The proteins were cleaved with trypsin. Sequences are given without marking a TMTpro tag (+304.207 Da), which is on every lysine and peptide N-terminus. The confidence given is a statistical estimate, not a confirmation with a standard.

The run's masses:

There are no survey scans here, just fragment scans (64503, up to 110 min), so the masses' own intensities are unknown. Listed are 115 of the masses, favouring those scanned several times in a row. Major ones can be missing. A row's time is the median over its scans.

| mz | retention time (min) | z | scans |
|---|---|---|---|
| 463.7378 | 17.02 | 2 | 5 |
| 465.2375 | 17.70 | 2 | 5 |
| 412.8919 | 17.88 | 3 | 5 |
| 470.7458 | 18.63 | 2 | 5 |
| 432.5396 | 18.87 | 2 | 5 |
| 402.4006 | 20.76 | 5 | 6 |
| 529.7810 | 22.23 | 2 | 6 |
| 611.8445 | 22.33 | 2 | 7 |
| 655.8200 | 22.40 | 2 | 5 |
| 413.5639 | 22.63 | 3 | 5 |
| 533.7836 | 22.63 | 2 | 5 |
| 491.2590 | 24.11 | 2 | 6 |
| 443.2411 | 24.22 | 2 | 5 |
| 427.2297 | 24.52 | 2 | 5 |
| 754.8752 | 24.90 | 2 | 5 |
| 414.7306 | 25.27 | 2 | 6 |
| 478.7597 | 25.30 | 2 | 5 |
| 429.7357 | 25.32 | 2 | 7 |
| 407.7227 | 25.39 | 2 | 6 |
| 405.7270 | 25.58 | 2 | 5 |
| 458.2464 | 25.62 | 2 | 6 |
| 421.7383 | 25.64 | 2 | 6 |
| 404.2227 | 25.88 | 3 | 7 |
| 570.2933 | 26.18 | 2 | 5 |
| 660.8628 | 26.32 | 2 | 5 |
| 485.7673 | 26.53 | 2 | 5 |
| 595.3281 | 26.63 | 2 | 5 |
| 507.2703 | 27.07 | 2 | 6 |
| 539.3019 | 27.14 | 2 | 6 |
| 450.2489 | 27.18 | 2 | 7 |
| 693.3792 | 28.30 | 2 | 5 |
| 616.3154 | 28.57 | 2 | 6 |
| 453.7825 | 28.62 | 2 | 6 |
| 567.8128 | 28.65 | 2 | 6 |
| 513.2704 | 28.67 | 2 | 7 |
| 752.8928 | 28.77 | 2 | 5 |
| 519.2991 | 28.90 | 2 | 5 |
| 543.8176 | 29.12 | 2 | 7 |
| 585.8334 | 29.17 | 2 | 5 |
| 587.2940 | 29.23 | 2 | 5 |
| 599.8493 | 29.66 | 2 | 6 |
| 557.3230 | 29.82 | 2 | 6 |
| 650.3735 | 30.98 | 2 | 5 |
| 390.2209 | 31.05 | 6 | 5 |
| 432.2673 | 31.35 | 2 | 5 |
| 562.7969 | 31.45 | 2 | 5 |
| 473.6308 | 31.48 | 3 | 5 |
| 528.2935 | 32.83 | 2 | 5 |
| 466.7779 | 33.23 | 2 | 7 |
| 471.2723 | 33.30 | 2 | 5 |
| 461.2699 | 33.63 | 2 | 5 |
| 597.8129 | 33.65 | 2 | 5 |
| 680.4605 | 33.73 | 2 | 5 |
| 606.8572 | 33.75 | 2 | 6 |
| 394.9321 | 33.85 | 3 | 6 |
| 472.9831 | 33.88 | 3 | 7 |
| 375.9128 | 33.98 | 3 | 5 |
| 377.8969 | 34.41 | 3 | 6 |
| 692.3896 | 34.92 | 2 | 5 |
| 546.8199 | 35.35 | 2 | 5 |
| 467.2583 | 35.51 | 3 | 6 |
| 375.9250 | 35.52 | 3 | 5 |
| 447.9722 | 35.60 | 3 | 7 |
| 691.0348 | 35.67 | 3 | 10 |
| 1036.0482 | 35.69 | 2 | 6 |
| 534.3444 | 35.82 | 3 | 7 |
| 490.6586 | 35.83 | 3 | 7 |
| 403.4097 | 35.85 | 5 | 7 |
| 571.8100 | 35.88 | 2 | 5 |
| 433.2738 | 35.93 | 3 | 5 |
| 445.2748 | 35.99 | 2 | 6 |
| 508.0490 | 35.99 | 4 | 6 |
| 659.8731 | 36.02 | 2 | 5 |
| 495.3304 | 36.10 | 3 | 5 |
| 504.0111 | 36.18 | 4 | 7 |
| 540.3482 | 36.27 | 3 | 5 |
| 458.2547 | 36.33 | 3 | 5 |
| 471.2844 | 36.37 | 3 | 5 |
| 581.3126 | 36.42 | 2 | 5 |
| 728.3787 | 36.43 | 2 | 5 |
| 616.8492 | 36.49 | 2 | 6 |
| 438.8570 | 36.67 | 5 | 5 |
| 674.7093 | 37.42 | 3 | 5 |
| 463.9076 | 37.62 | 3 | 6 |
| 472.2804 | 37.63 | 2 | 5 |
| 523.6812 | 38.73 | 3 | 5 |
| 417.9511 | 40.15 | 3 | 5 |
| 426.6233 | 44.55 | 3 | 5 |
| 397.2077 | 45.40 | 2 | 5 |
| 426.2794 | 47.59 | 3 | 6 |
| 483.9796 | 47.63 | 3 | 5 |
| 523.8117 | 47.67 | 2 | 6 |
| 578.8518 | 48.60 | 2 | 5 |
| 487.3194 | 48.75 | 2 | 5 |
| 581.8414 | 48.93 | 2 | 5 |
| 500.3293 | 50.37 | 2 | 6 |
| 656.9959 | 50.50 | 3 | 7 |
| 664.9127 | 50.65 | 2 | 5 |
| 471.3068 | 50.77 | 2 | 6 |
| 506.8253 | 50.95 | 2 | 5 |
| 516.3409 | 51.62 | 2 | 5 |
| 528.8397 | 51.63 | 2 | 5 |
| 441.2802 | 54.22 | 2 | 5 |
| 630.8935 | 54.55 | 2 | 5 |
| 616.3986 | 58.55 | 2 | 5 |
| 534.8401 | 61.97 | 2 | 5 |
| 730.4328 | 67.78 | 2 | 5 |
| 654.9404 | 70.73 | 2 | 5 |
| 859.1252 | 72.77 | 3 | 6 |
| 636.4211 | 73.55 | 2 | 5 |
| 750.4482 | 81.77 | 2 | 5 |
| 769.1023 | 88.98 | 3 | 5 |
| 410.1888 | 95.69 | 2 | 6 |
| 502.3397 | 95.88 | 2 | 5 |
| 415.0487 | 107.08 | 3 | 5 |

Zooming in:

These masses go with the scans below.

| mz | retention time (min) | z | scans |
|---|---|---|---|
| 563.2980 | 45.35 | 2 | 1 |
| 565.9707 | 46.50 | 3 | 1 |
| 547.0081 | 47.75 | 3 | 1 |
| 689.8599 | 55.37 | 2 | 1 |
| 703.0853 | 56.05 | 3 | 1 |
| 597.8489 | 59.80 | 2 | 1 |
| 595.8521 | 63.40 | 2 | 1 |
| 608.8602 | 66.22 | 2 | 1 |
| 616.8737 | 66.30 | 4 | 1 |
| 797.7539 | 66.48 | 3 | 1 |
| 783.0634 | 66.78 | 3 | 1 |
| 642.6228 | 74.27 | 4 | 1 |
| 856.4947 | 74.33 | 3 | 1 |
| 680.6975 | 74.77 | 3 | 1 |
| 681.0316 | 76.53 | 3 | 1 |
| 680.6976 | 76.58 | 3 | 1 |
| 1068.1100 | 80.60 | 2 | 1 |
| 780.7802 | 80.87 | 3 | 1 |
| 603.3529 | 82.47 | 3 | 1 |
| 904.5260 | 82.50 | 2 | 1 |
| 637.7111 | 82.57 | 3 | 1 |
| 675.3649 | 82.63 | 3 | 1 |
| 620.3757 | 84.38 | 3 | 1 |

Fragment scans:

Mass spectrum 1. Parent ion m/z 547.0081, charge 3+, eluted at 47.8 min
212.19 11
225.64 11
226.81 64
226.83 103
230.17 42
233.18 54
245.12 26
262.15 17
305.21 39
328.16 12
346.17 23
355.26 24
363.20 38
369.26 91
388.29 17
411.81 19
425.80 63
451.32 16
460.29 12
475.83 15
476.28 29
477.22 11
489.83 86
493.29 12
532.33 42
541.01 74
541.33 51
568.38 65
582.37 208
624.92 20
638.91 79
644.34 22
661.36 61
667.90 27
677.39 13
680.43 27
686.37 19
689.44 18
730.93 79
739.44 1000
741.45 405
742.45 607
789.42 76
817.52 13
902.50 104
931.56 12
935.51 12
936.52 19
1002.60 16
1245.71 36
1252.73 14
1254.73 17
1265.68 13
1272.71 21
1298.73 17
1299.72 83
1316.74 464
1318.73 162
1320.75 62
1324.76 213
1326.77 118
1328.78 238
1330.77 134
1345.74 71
Best hit: KLQNAITSR - 99%
Peak labels:
  582.37 b5++
  902.50 y8
  369.26 b1++
  489.83 b3++
  638.91 b6++
  789.42 y7
  541.01 p-H2O+++
  425.80 b2++
  661.36 y6
  541.33 p-NH3+++
  305.21 tag ion
  363.20 y3
  476.28 y4
  680.43 b7-H2O++
  245.12 y2-NH3
  346.17 y3-NH3
  644.34 y6-NH3
  689.44 b7++
  262.15 y2

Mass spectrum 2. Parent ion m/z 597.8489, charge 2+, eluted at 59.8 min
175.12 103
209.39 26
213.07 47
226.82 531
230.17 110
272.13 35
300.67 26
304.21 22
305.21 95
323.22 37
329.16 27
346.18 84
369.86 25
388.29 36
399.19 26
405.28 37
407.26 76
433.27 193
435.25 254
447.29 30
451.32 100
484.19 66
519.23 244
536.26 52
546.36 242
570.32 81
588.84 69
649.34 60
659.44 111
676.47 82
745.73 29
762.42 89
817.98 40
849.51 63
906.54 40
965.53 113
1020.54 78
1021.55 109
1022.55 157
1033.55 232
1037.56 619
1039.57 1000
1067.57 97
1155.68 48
Best hit: QLLW(kyn)GNR - 90%
Peak labels:
  519.23 y4-NH3
  546.36 b2
  433.27 b1
  659.44 b3
  175.12 y1
  305.21 tag ion
  762.42 y6
  346.18 y3
  588.84 p-H2O++
  849.51 b4
  649.34 y5
  536.26 y4
  906.54 b5
  405.28 a1
  272.13 y2-NH3
  329.16 y3-NH3

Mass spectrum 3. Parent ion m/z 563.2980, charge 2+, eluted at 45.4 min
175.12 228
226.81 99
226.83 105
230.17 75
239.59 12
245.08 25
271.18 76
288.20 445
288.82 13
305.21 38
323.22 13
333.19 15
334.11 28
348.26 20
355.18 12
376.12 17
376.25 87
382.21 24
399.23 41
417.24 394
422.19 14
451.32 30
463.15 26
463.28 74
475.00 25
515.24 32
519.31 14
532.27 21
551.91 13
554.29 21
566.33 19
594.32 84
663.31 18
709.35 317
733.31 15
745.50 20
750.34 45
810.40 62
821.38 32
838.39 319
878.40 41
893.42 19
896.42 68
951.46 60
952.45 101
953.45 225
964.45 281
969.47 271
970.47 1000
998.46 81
Best hit: ASMDELR - 99%
Peak labels:
  288.20 y2
  417.24 y3
  838.39 b5
  709.35 b4
  175.12 y1
  376.25 b1
  594.32 b3
  271.18 y2-NH3
  463.28 b2
  810.40 a5
  750.34 y6
  399.23 y3-H2O
  305.21 tag ion
  515.24 y4-NH3
  334.11 int SMD
  463.15 int SMDE
  245.08 int DE
  554.29 p-H2O++
  532.27 y4
  348.26 a1
  566.33 a3
  663.31 y5
  376.12 int MDE
  733.31 y6-NH3

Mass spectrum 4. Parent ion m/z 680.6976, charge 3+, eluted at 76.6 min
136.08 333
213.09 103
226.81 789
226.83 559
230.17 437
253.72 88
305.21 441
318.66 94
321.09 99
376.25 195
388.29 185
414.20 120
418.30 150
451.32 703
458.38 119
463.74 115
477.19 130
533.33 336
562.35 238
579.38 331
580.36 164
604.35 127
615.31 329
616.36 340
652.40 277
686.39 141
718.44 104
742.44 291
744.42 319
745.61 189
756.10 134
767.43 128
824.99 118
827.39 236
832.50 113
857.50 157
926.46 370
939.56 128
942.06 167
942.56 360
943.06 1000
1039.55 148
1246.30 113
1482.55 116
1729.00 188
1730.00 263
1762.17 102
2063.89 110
Best hit: M(ox)YPDVLQMYQK - 99%
Peak labels:
  451.32 y1
  305.21 tag ion
  926.46 b5
  136.08 Imm-Y
  579.38 y2
  615.31 b2
  742.44 y3
  562.35 y2-NH3
  827.39 b4
  1039.55 b6

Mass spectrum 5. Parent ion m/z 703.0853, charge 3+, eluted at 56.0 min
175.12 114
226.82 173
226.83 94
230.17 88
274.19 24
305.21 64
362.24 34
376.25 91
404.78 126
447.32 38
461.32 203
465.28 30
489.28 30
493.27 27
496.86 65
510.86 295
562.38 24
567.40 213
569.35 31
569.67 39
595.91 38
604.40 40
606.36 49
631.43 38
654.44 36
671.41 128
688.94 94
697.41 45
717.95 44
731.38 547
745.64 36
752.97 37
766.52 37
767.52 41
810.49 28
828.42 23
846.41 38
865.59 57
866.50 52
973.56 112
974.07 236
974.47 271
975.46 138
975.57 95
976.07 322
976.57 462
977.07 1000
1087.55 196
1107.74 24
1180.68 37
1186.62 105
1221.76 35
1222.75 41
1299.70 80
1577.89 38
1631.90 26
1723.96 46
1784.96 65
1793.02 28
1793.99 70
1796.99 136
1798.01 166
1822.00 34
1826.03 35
Best hit: AKLVIGADGANSQVR - 99%
Peak labels:
  731.38 y7
  510.86 b4++
  974.47 y10
  567.40 b5++
  461.32 b3++
  1087.55 y11
  404.78 b2++
  175.12 y1
  1186.62 y12
  688.94 b8++
  376.25 b1
  1299.70 y13
  305.21 tag ion
  866.50 y14++
  697.41 p-NH3+++
  846.41 y8
  595.91 b6++
  631.43 b7++
  752.97 b10++
  489.28 y4
  274.19 y2

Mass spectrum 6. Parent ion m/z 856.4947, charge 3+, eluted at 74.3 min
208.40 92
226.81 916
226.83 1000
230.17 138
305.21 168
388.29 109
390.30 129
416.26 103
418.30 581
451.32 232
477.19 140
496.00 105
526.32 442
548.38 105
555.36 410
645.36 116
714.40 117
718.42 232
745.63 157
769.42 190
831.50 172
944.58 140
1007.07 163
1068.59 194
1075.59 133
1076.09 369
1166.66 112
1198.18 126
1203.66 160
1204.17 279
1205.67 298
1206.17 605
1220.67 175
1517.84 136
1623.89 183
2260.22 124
Best hit: LHYLLSQELDTETIRK - 99%
Peak labels:
  418.30 b1
  526.32 y6++
  555.36 b2
  718.42 b3
  451.32 y1
  1623.89 y11
  831.50 b4
  305.21 tag ion
  1007.07 y14++
  944.58 b5
  1075.59 y15++
  390.30 a1
  1166.66 y7
  416.26 b4++

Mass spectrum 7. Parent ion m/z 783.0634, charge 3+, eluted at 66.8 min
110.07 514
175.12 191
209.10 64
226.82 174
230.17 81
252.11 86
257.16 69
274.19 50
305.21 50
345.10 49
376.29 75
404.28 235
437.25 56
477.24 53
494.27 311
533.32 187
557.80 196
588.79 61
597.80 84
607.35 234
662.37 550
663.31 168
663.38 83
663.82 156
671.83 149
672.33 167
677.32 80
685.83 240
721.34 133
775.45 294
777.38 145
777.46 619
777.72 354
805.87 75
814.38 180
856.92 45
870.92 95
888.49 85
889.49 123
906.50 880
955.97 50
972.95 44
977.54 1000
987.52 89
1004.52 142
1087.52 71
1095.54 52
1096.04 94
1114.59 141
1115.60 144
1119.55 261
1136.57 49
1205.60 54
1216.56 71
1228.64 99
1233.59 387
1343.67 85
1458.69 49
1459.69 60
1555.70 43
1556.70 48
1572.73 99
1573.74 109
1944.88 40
Best hit: VEEINDDNHAEGLIGYVR - 99%
Peak labels:
  977.54 y9
  906.50 y8
  777.46 y7
  662.37 b3
  110.07 Imm-H
  1233.59 b8
  494.27 y4
  775.45 b4
  1119.55 b7
  685.83 b9++
  404.28 b1
  607.35 y5
  557.80 y10++
  175.12 y1
  533.32 b2
  814.38 b12++
  672.33 y12++
  663.82 y12-NH3++
  1115.60 y10 isotope
  1004.52 b6
  1114.59 y10
  721.34 b10++
  889.49 b5
  1573.74 y14 isotope
  1572.73 y14
  1228.64 y11
  870.92 b13++
  252.11 int NH
  888.49 y8-H2O
  1343.67 y12
  677.32 b9-NH3++
  376.29 a1
  805.87 b12-NH3++
  1216.56 b8-NH3
  257.16 y2-NH3
  209.10 int HA
  1459.69 y13 isotope
  437.25 y3
  1205.60 a8
  477.24 y4-NH3
  274.19 y2
  305.21 tag ion
  955.97 b15++
  345.10 int NDD
  1458.69 y13
  1556.70 y14-NH3 isotope
  1555.70 y14-NH3

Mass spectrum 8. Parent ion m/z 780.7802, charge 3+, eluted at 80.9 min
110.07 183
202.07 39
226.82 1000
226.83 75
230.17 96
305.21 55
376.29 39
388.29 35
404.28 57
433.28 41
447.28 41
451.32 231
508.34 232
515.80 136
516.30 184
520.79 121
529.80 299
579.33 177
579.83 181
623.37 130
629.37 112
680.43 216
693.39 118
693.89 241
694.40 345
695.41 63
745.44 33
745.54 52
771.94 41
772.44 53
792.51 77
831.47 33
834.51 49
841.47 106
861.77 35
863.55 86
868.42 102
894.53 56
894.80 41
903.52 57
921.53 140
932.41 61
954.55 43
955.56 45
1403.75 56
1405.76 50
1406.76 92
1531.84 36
Best hit: VLYPGSHVVEIFAN(deam)GK via the M+1 peak - 90%
Peak labels:
  694.40 y4
  529.80 b7++
  693.89 b10++ isotope
  508.34 y2
  451.32 y1
  680.43 b3
  110.07 Imm-H
  579.83 b8++ isotope
  579.33 b8++
  921.53 b6
  623.37 y3
  520.79 b7-H2O++
  693.39 b10++
  841.47 y5
  404.28 b1
  903.52 b6-H2O
  305.21 tag ion
  834.51 b5
  954.55 y6
  376.29 a1

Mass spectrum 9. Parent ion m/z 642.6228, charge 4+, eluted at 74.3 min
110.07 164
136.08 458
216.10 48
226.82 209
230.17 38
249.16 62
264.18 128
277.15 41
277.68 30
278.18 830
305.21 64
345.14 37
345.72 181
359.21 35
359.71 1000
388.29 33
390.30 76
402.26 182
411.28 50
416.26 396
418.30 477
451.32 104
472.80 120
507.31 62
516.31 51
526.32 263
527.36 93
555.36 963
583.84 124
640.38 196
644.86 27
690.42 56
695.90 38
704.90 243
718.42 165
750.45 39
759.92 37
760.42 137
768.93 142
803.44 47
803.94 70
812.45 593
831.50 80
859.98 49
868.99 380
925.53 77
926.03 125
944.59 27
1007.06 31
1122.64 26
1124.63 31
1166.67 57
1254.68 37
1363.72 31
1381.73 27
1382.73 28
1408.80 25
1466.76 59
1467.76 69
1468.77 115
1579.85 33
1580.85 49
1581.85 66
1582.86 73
The same neutral mass as scan 6, in a different charge state and at about the same time. Shared peaks include scan 6's b3, b4, b4++, b5, y1, y6++, y7 and y14++.
Best hit: LHYLLSQELDTETIRK - 99%
Peak labels:
  359.71 b3++
  555.36 b2
  278.18 b2++
  812.45 y11++
  418.30 b1
  136.08 Imm-Y
  416.26 b4++
  868.99 y12++
  526.32 y6++
  704.90 y9++
  640.38 y8++
  718.42 b3
  110.07 Imm-H
  768.93 y10++
  760.42 y10-NH3++
  926.03 y13++ isotope
  583.84 y7++
  472.80 b5++
  451.32 y1
  527.36 a2
  831.50 b4
  925.53 y13++
  390.30 a1
  803.94 y11-NH3++
  305.21 tag ion
  507.31 b6-H2O++
  249.16 int YL-CO
  1166.67 y7
  690.42 a3
  516.31 b6++
  411.28 y4++
  859.98 y12-H2O++
  216.10 int SQ
  803.44 y11-H2O++
  277.15 int YL
  695.90 y9-H2O++
  759.92 y10-H2O++
  345.14 int SQE
  1007.06 y14++
  644.86 b8++
  944.59 b5
  1408.80 y9

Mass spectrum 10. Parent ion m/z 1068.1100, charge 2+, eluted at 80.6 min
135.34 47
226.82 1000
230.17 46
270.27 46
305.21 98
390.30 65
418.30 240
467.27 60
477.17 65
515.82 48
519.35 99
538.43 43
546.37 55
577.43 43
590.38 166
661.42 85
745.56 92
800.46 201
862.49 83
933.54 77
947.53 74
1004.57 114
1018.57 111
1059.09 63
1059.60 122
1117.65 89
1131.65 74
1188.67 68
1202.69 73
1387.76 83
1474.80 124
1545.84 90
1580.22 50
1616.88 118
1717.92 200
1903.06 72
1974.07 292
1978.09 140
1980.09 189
Best hit: LTAASNAAIAFPVTTVAGR - 99%
Peak labels:
  418.30 b1
  800.46 y8
  1717.92 y18
  590.38 b3
  1474.80 y15
  1059.60 p-NH3++
  1616.88 y17
  1004.57 b8
  1018.57 y10
  519.35 b2
  305.21 tag ion
  1545.84 y16
  1117.65 b9
  661.42 b4
  1387.76 y14
  862.49 b6
  933.54 b7
  947.53 y9
  1131.65 y11
  1202.69 y12
  390.30 a1
  1059.09 p-H2O++

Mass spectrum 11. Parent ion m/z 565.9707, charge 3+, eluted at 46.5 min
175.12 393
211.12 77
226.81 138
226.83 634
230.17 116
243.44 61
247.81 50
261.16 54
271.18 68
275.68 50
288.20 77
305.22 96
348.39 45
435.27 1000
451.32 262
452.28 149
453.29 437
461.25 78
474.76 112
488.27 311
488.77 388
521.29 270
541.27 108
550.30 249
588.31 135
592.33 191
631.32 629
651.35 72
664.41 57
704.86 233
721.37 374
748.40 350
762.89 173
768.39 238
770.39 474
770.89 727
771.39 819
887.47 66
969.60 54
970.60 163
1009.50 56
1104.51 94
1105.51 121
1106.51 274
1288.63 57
Best hit: SEAEARPTN(deam)FIR - 99%
Peak labels:
  435.27 y3
  631.32 b9++
  175.12 y1
  721.37 b4
  748.40 y6
  488.27 y8++
  521.29 b2
  550.30 y4
  704.86 b10++
  592.33 b3
  588.31 y10++
  474.76 b6++
  305.22 tag ion
  288.20 y2
  651.35 y5
  271.18 y2-NH3
  887.47 y7-NH3
  261.16 int FI

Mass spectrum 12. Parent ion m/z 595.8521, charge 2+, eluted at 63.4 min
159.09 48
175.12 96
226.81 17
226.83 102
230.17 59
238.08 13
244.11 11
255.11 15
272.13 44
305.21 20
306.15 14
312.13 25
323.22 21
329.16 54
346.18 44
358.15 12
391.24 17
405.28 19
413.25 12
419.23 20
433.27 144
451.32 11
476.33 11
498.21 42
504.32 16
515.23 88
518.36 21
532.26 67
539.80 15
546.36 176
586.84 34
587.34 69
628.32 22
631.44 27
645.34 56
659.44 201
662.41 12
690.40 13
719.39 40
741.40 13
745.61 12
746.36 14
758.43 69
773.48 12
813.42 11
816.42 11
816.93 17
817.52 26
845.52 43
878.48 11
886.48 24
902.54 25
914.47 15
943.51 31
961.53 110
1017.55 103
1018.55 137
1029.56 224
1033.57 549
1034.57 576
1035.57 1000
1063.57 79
Relative to scan 2, this peptide measures about 3.99 Da lighter. Shared peaks include that scan's b1, b2, b3, y1 and y3. Moved by the same mass: scan 2's b4 to 845.52, b5 to 902.54, y4 to 532.26, y5 to 645.34, y6 to 758.43.
Best hit: QLLWGNR - 99%
Peak labels:
  659.44 b3
  546.36 b2
  433.27 b1
  175.12 y1
  515.23 y4-NH3
  758.43 y6
  587.34 p-NH3++
  532.26 y4
  645.34 y5
  329.16 y3-NH3
  159.09 Imm-W
  272.13 y2-NH3
  346.18 y3
  845.52 b4
  586.84 p-H2O++
  631.44 a3
  817.52 a4
  902.54 b5
  628.32 y5-NH3
  518.36 a2
  305.21 tag ion
  405.28 a1
  741.40 y6-NH3
  358.15 int WGN
  413.25 int LLW

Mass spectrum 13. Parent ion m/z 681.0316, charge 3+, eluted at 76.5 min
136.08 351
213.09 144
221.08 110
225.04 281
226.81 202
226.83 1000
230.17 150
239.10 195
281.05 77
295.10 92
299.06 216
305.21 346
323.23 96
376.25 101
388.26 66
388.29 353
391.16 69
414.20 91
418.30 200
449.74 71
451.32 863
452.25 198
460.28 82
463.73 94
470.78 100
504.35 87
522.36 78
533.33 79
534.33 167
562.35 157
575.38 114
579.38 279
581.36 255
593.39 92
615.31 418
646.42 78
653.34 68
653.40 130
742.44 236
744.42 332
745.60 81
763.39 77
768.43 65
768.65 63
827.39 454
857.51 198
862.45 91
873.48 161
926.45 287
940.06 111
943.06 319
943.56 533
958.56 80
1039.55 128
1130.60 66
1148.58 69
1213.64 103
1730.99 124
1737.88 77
Best hit: M(ox)YPDVLQMYQK via the M+1 peak - 99%
Peak labels:
  451.32 y1
  827.39 b4
  615.31 b2
  136.08 Imm-Y
  305.21 tag ion
  926.45 b5
  579.38 y2
  742.44 y3
  452.25 b1
  873.48 y4
  562.35 y2-NH3
  1039.55 b6
  763.39 b4-CH4SO

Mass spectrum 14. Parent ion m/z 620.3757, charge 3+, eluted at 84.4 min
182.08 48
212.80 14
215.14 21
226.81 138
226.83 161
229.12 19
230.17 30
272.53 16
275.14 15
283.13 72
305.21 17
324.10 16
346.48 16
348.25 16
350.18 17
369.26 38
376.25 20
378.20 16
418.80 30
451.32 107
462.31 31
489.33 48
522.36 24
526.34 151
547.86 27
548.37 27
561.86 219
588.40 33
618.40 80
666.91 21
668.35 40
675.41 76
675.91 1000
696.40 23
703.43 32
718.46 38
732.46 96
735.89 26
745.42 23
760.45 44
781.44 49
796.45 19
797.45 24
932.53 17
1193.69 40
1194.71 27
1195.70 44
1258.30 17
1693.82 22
Best hit: KVSQALDILTY - 99%
Peak labels:
  675.91 b7++
  561.86 b5++
  526.34 b4++
  732.46 b8++
  618.40 b6++
  283.13 y2
  182.08 y1
  369.26 b1++
  462.31 b3++
  418.80 b2++
  666.91 b7-H2O++
  215.14 int LT
  229.12 int LD
  305.21 tag ion
  378.20 y3-H2O

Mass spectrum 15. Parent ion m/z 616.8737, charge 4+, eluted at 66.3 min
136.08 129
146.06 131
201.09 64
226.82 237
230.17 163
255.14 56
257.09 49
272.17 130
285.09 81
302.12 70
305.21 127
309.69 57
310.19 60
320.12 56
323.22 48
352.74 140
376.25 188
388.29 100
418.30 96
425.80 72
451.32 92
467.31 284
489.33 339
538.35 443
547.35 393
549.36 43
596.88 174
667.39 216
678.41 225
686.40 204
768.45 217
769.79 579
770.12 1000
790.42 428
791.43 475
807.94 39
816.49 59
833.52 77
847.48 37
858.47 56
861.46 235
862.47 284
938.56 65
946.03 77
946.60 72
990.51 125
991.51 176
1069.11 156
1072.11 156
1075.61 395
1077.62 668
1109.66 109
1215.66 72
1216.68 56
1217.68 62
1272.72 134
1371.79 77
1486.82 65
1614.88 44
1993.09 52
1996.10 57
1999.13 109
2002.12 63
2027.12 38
Best hit: LKQDVYYLEKPR - 99%
Peak labels:
  547.35 b4++
  678.41 b6++
  686.40 y8++
  596.88 b5++
  352.74 y3++
  1272.72 y7
  272.17 y2
  136.08 Imm-Y
  305.21 tag ion
  1109.66 y6
  418.30 b1
  1371.79 y8
  425.80 b2++
  946.60 y5
  1486.82 y9
  816.49 b8++
  255.14 y2-NH3
  1614.88 y10
  807.94 y10++

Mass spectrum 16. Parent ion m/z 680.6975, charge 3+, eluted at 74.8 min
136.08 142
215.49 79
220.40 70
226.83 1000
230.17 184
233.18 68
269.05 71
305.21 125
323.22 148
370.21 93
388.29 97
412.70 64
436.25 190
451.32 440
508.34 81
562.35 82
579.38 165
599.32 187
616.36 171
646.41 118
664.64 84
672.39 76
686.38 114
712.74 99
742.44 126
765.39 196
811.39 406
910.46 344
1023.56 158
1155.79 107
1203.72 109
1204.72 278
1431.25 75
The same precursor as scan 4, but 2 min earlier. A modification may sit on another residue here, which would move the fragments between the two sites. Shared peaks include that scan's y1, y2 and y3.
Best hit: MYPDVLQM(ox)YQK - 99%
Peak labels:
  451.32 y1
  811.39 b4
  910.46 b5
  436.25 b1
  599.32 b2
  579.38 y2
  1023.56 b6
  136.08 Imm-Y
  742.44 y3
  305.21 tag ion
  562.35 y2-NH3

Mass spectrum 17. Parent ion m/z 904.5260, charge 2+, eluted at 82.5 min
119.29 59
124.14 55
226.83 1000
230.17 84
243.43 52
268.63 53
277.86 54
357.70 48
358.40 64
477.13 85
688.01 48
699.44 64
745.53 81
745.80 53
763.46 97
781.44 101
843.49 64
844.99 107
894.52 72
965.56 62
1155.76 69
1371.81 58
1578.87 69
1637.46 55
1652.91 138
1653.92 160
Best hit: TFVEIAKQYT - 99%
Peak labels:
  844.99 b9++
  781.44 b4
  763.46 b8++
  894.52 b5
  843.49 y4
  699.44 b7++
  965.56 b6

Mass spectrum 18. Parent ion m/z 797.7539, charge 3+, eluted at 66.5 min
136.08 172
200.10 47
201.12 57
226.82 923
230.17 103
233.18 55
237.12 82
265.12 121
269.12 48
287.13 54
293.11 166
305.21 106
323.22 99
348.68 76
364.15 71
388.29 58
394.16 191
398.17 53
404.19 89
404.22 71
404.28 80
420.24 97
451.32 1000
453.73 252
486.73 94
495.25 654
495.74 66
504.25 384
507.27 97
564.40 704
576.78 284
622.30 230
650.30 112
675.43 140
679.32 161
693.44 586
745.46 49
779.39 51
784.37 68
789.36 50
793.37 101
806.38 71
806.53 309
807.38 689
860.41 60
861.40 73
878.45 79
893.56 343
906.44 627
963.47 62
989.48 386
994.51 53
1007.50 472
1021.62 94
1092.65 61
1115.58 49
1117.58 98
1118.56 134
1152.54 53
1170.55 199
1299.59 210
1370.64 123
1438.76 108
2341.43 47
Best hit: DSN(deam)GQVTYEAQSLELK - 99%
Peak labels:
  451.32 y1
  564.40 y2
  807.38 b5
  906.44 b6
  693.44 y3
  1007.50 b7
  989.48 b7-H2O
  893.56 y5
  806.53 y4
  622.30 b3
  1299.59 b9
  1170.55 b8
  394.16 int TYE
  136.08 Imm-Y
  293.11 int YE
  679.32 b4
  675.43 y3-H2O
  1370.64 b10
  265.12 int TY
  305.21 tag ion
  420.24 b1
  507.27 b2
  1021.62 y6
  237.12 int TY-CO
  878.45 a6
  364.15 int YEA
  1092.65 y7
  201.12 int VT
  287.13 int AQS
  1152.54 b8-H2O
  789.36 b5-H2O
  269.12 int AQS-H2O
  200.10 int AQ

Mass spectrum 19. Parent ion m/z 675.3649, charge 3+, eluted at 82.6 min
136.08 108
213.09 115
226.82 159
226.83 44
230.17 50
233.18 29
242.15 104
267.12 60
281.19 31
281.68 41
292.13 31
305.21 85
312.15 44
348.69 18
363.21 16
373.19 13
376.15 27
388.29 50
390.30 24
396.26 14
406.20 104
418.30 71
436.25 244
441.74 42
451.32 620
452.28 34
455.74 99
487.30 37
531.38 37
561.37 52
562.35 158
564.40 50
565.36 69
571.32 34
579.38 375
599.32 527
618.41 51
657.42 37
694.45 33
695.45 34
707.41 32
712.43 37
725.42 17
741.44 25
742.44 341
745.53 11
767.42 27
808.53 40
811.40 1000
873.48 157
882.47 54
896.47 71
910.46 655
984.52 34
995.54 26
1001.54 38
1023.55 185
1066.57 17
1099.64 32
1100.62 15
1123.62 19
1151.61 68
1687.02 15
Compared with scan 16, the neutral mass is about 16.00 Da lighter. Shared peaks include scan 16's b1, b2, b4, b5, b6, y1, y2 and y3.
Best hit: MYPDVLQMYQK - 99%
Peak labels:
  811.40 b4
  910.46 b5
  451.32 y1
  599.32 b2
  579.38 y2
  742.44 y3
  436.25 b1
  1023.55 b6
  562.35 y2-NH3
  873.48 y4
  213.09 int PD
  136.08 Imm-Y
  242.15 int LQ
  305.21 tag ion
  1151.61 b7
  882.47 a5
  561.37 y2-H2O
  312.15 int PDV
  281.68 y2-NH3++
  1001.54 y5
  984.52 y5-NH3
  571.32 a2
  292.13 int YQ
  376.15 int YPD
  1123.62 a7
  725.42 y3-NH3
  363.21 y3-NH3++
  373.19 int LQM

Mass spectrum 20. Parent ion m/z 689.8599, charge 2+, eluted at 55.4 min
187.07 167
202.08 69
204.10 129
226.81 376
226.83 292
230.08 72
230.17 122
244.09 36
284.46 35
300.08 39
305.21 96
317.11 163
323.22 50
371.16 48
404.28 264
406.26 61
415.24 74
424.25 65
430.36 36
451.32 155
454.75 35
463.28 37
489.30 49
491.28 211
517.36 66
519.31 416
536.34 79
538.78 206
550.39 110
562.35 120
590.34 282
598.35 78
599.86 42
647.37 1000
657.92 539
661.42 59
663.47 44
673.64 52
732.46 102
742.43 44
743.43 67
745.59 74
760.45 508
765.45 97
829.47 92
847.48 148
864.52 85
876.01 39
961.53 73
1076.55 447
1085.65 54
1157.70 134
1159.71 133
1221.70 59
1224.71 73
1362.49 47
Best hit: VDQLSNDVNA - 99%
Peak labels:
  647.37 b3
  760.45 b4
  1076.55 b7
  519.31 b2
  404.28 b1
  187.07 y2-NH3
  317.11 int SND
  847.48 b5
  204.10 y2
  732.46 a4
  305.21 tag ion
  829.47 b5-H2O
  961.53 b6
  230.08 int ND
  202.08 int SN
  743.43 b4-NH3
  244.09 int DQ

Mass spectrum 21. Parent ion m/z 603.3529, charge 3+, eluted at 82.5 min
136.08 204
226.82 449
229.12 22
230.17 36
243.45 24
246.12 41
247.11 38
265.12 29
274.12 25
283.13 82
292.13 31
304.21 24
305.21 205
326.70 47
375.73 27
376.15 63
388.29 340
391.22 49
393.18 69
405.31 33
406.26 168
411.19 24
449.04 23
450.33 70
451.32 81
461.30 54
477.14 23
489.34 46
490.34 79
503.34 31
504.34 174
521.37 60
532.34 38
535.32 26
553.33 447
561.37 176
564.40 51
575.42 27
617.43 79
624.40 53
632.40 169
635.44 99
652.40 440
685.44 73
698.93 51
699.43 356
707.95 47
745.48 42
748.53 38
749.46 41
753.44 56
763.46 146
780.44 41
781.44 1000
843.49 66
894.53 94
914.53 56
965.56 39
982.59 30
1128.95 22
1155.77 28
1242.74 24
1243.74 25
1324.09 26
The same neutral mass as scan 17, at another charge and at about the same time. The peaks in common include that scan's b4, b5, b6, b7++, b8++ and y4.
Best hit: TFVEIAKQYT - 99%
Peak labels:
  781.44 b4
  553.33 b2
  652.40 b3
  699.43 b7++
  305.21 tag ion
  136.08 Imm-Y
  561.37 int KQ
  504.34 int AK
  632.40 int AKQ
  406.26 b1
  763.46 b8++
  894.53 b5
  283.13 y2
  617.43 int IAK
  393.18 y3-H2O
  843.49 y4
  753.44 a4
  914.53 y5
  624.40 a3
  965.56 b6
  292.13 int QY
  265.12 y2-H2O
  535.32 b2-H2O
  411.19 y3
  229.12 int VE

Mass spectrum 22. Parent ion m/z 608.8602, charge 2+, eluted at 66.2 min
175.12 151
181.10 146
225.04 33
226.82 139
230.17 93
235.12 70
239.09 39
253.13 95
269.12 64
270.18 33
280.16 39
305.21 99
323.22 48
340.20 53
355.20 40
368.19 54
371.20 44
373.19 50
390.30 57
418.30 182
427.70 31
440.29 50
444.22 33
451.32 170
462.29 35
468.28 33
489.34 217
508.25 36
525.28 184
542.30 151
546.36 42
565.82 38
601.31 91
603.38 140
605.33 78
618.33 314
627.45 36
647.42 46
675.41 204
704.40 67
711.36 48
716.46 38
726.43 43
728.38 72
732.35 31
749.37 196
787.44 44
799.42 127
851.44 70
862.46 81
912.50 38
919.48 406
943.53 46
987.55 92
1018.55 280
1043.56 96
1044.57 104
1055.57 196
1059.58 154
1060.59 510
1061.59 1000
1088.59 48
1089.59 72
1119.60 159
Best hit: LAWPGNVR - 99%
Peak labels:
  489.34 b2
  675.41 b3
  525.28 y5-NH3
  418.30 b1
  542.30 y5
  175.12 y1
  799.42 y7
  305.21 tag ion
  728.38 y6
  269.12 int PGN
  390.30 a1
  368.19 int PGNV
  711.36 y6-NH3
  943.53 b6
  647.42 a3
  371.20 y3-NH3

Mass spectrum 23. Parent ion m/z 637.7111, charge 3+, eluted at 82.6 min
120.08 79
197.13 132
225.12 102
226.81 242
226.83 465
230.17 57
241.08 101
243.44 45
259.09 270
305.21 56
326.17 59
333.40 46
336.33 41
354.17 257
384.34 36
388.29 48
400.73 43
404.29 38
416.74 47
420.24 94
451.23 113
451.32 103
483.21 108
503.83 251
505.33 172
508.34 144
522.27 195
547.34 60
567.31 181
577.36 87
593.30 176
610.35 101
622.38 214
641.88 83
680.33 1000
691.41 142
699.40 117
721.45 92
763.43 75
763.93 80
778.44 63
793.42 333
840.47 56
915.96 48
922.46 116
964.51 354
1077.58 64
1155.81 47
Best hit: TVWSADLLVNGK - 99%
Peak labels:
  964.51 b6
  622.38 y3
  505.33 b2
  508.34 y2
  691.41 b3
  451.32 y1
  721.45 y4
  1077.58 b7
  778.44 b4
  305.21 tag ion

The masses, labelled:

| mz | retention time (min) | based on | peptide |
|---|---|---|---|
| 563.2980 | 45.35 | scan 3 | ASMDELR |
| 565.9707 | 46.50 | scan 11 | SEAEARPTN(deam)FIR |
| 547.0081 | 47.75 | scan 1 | KLQNAITSR |
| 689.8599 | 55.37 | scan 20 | VDQLSNDVNA |
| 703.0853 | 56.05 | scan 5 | AKLVIGADGANSQVR |
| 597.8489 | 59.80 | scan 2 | QLLW(kyn)GNR |
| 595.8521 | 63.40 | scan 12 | QLLWGNR |
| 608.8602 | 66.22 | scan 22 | LAWPGNVR |
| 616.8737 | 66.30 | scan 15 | LKQDVYYLEKPR |
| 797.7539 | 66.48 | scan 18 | DSN(deam)GQVTYEAQSLELK |
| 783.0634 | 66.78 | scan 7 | VEEINDDNHAEGLIGYVR |
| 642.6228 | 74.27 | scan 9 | LHYLLSQELDTETIRK |
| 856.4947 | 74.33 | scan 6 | LHYLLSQELDTETIRK |
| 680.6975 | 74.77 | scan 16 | MYPDVLQM(ox)YQK |
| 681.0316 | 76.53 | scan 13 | M(ox)YPDVLQMYQK via the M+1 peak |
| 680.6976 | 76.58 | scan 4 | M(ox)YPDVLQMYQK |
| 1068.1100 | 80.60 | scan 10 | LTAASNAAIAFPVTTVAGR |
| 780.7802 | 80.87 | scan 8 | VLYPGSHVVEIFAN(deam)GK via the M+1 peak |
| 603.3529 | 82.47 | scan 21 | TFVEIAKQYT |
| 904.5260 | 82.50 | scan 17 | TFVEIAKQYT |
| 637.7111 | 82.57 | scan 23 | TVWSADLLVNGK |
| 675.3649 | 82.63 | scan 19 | MYPDVLQMYQK |
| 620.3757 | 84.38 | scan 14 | KVSQALDILTY |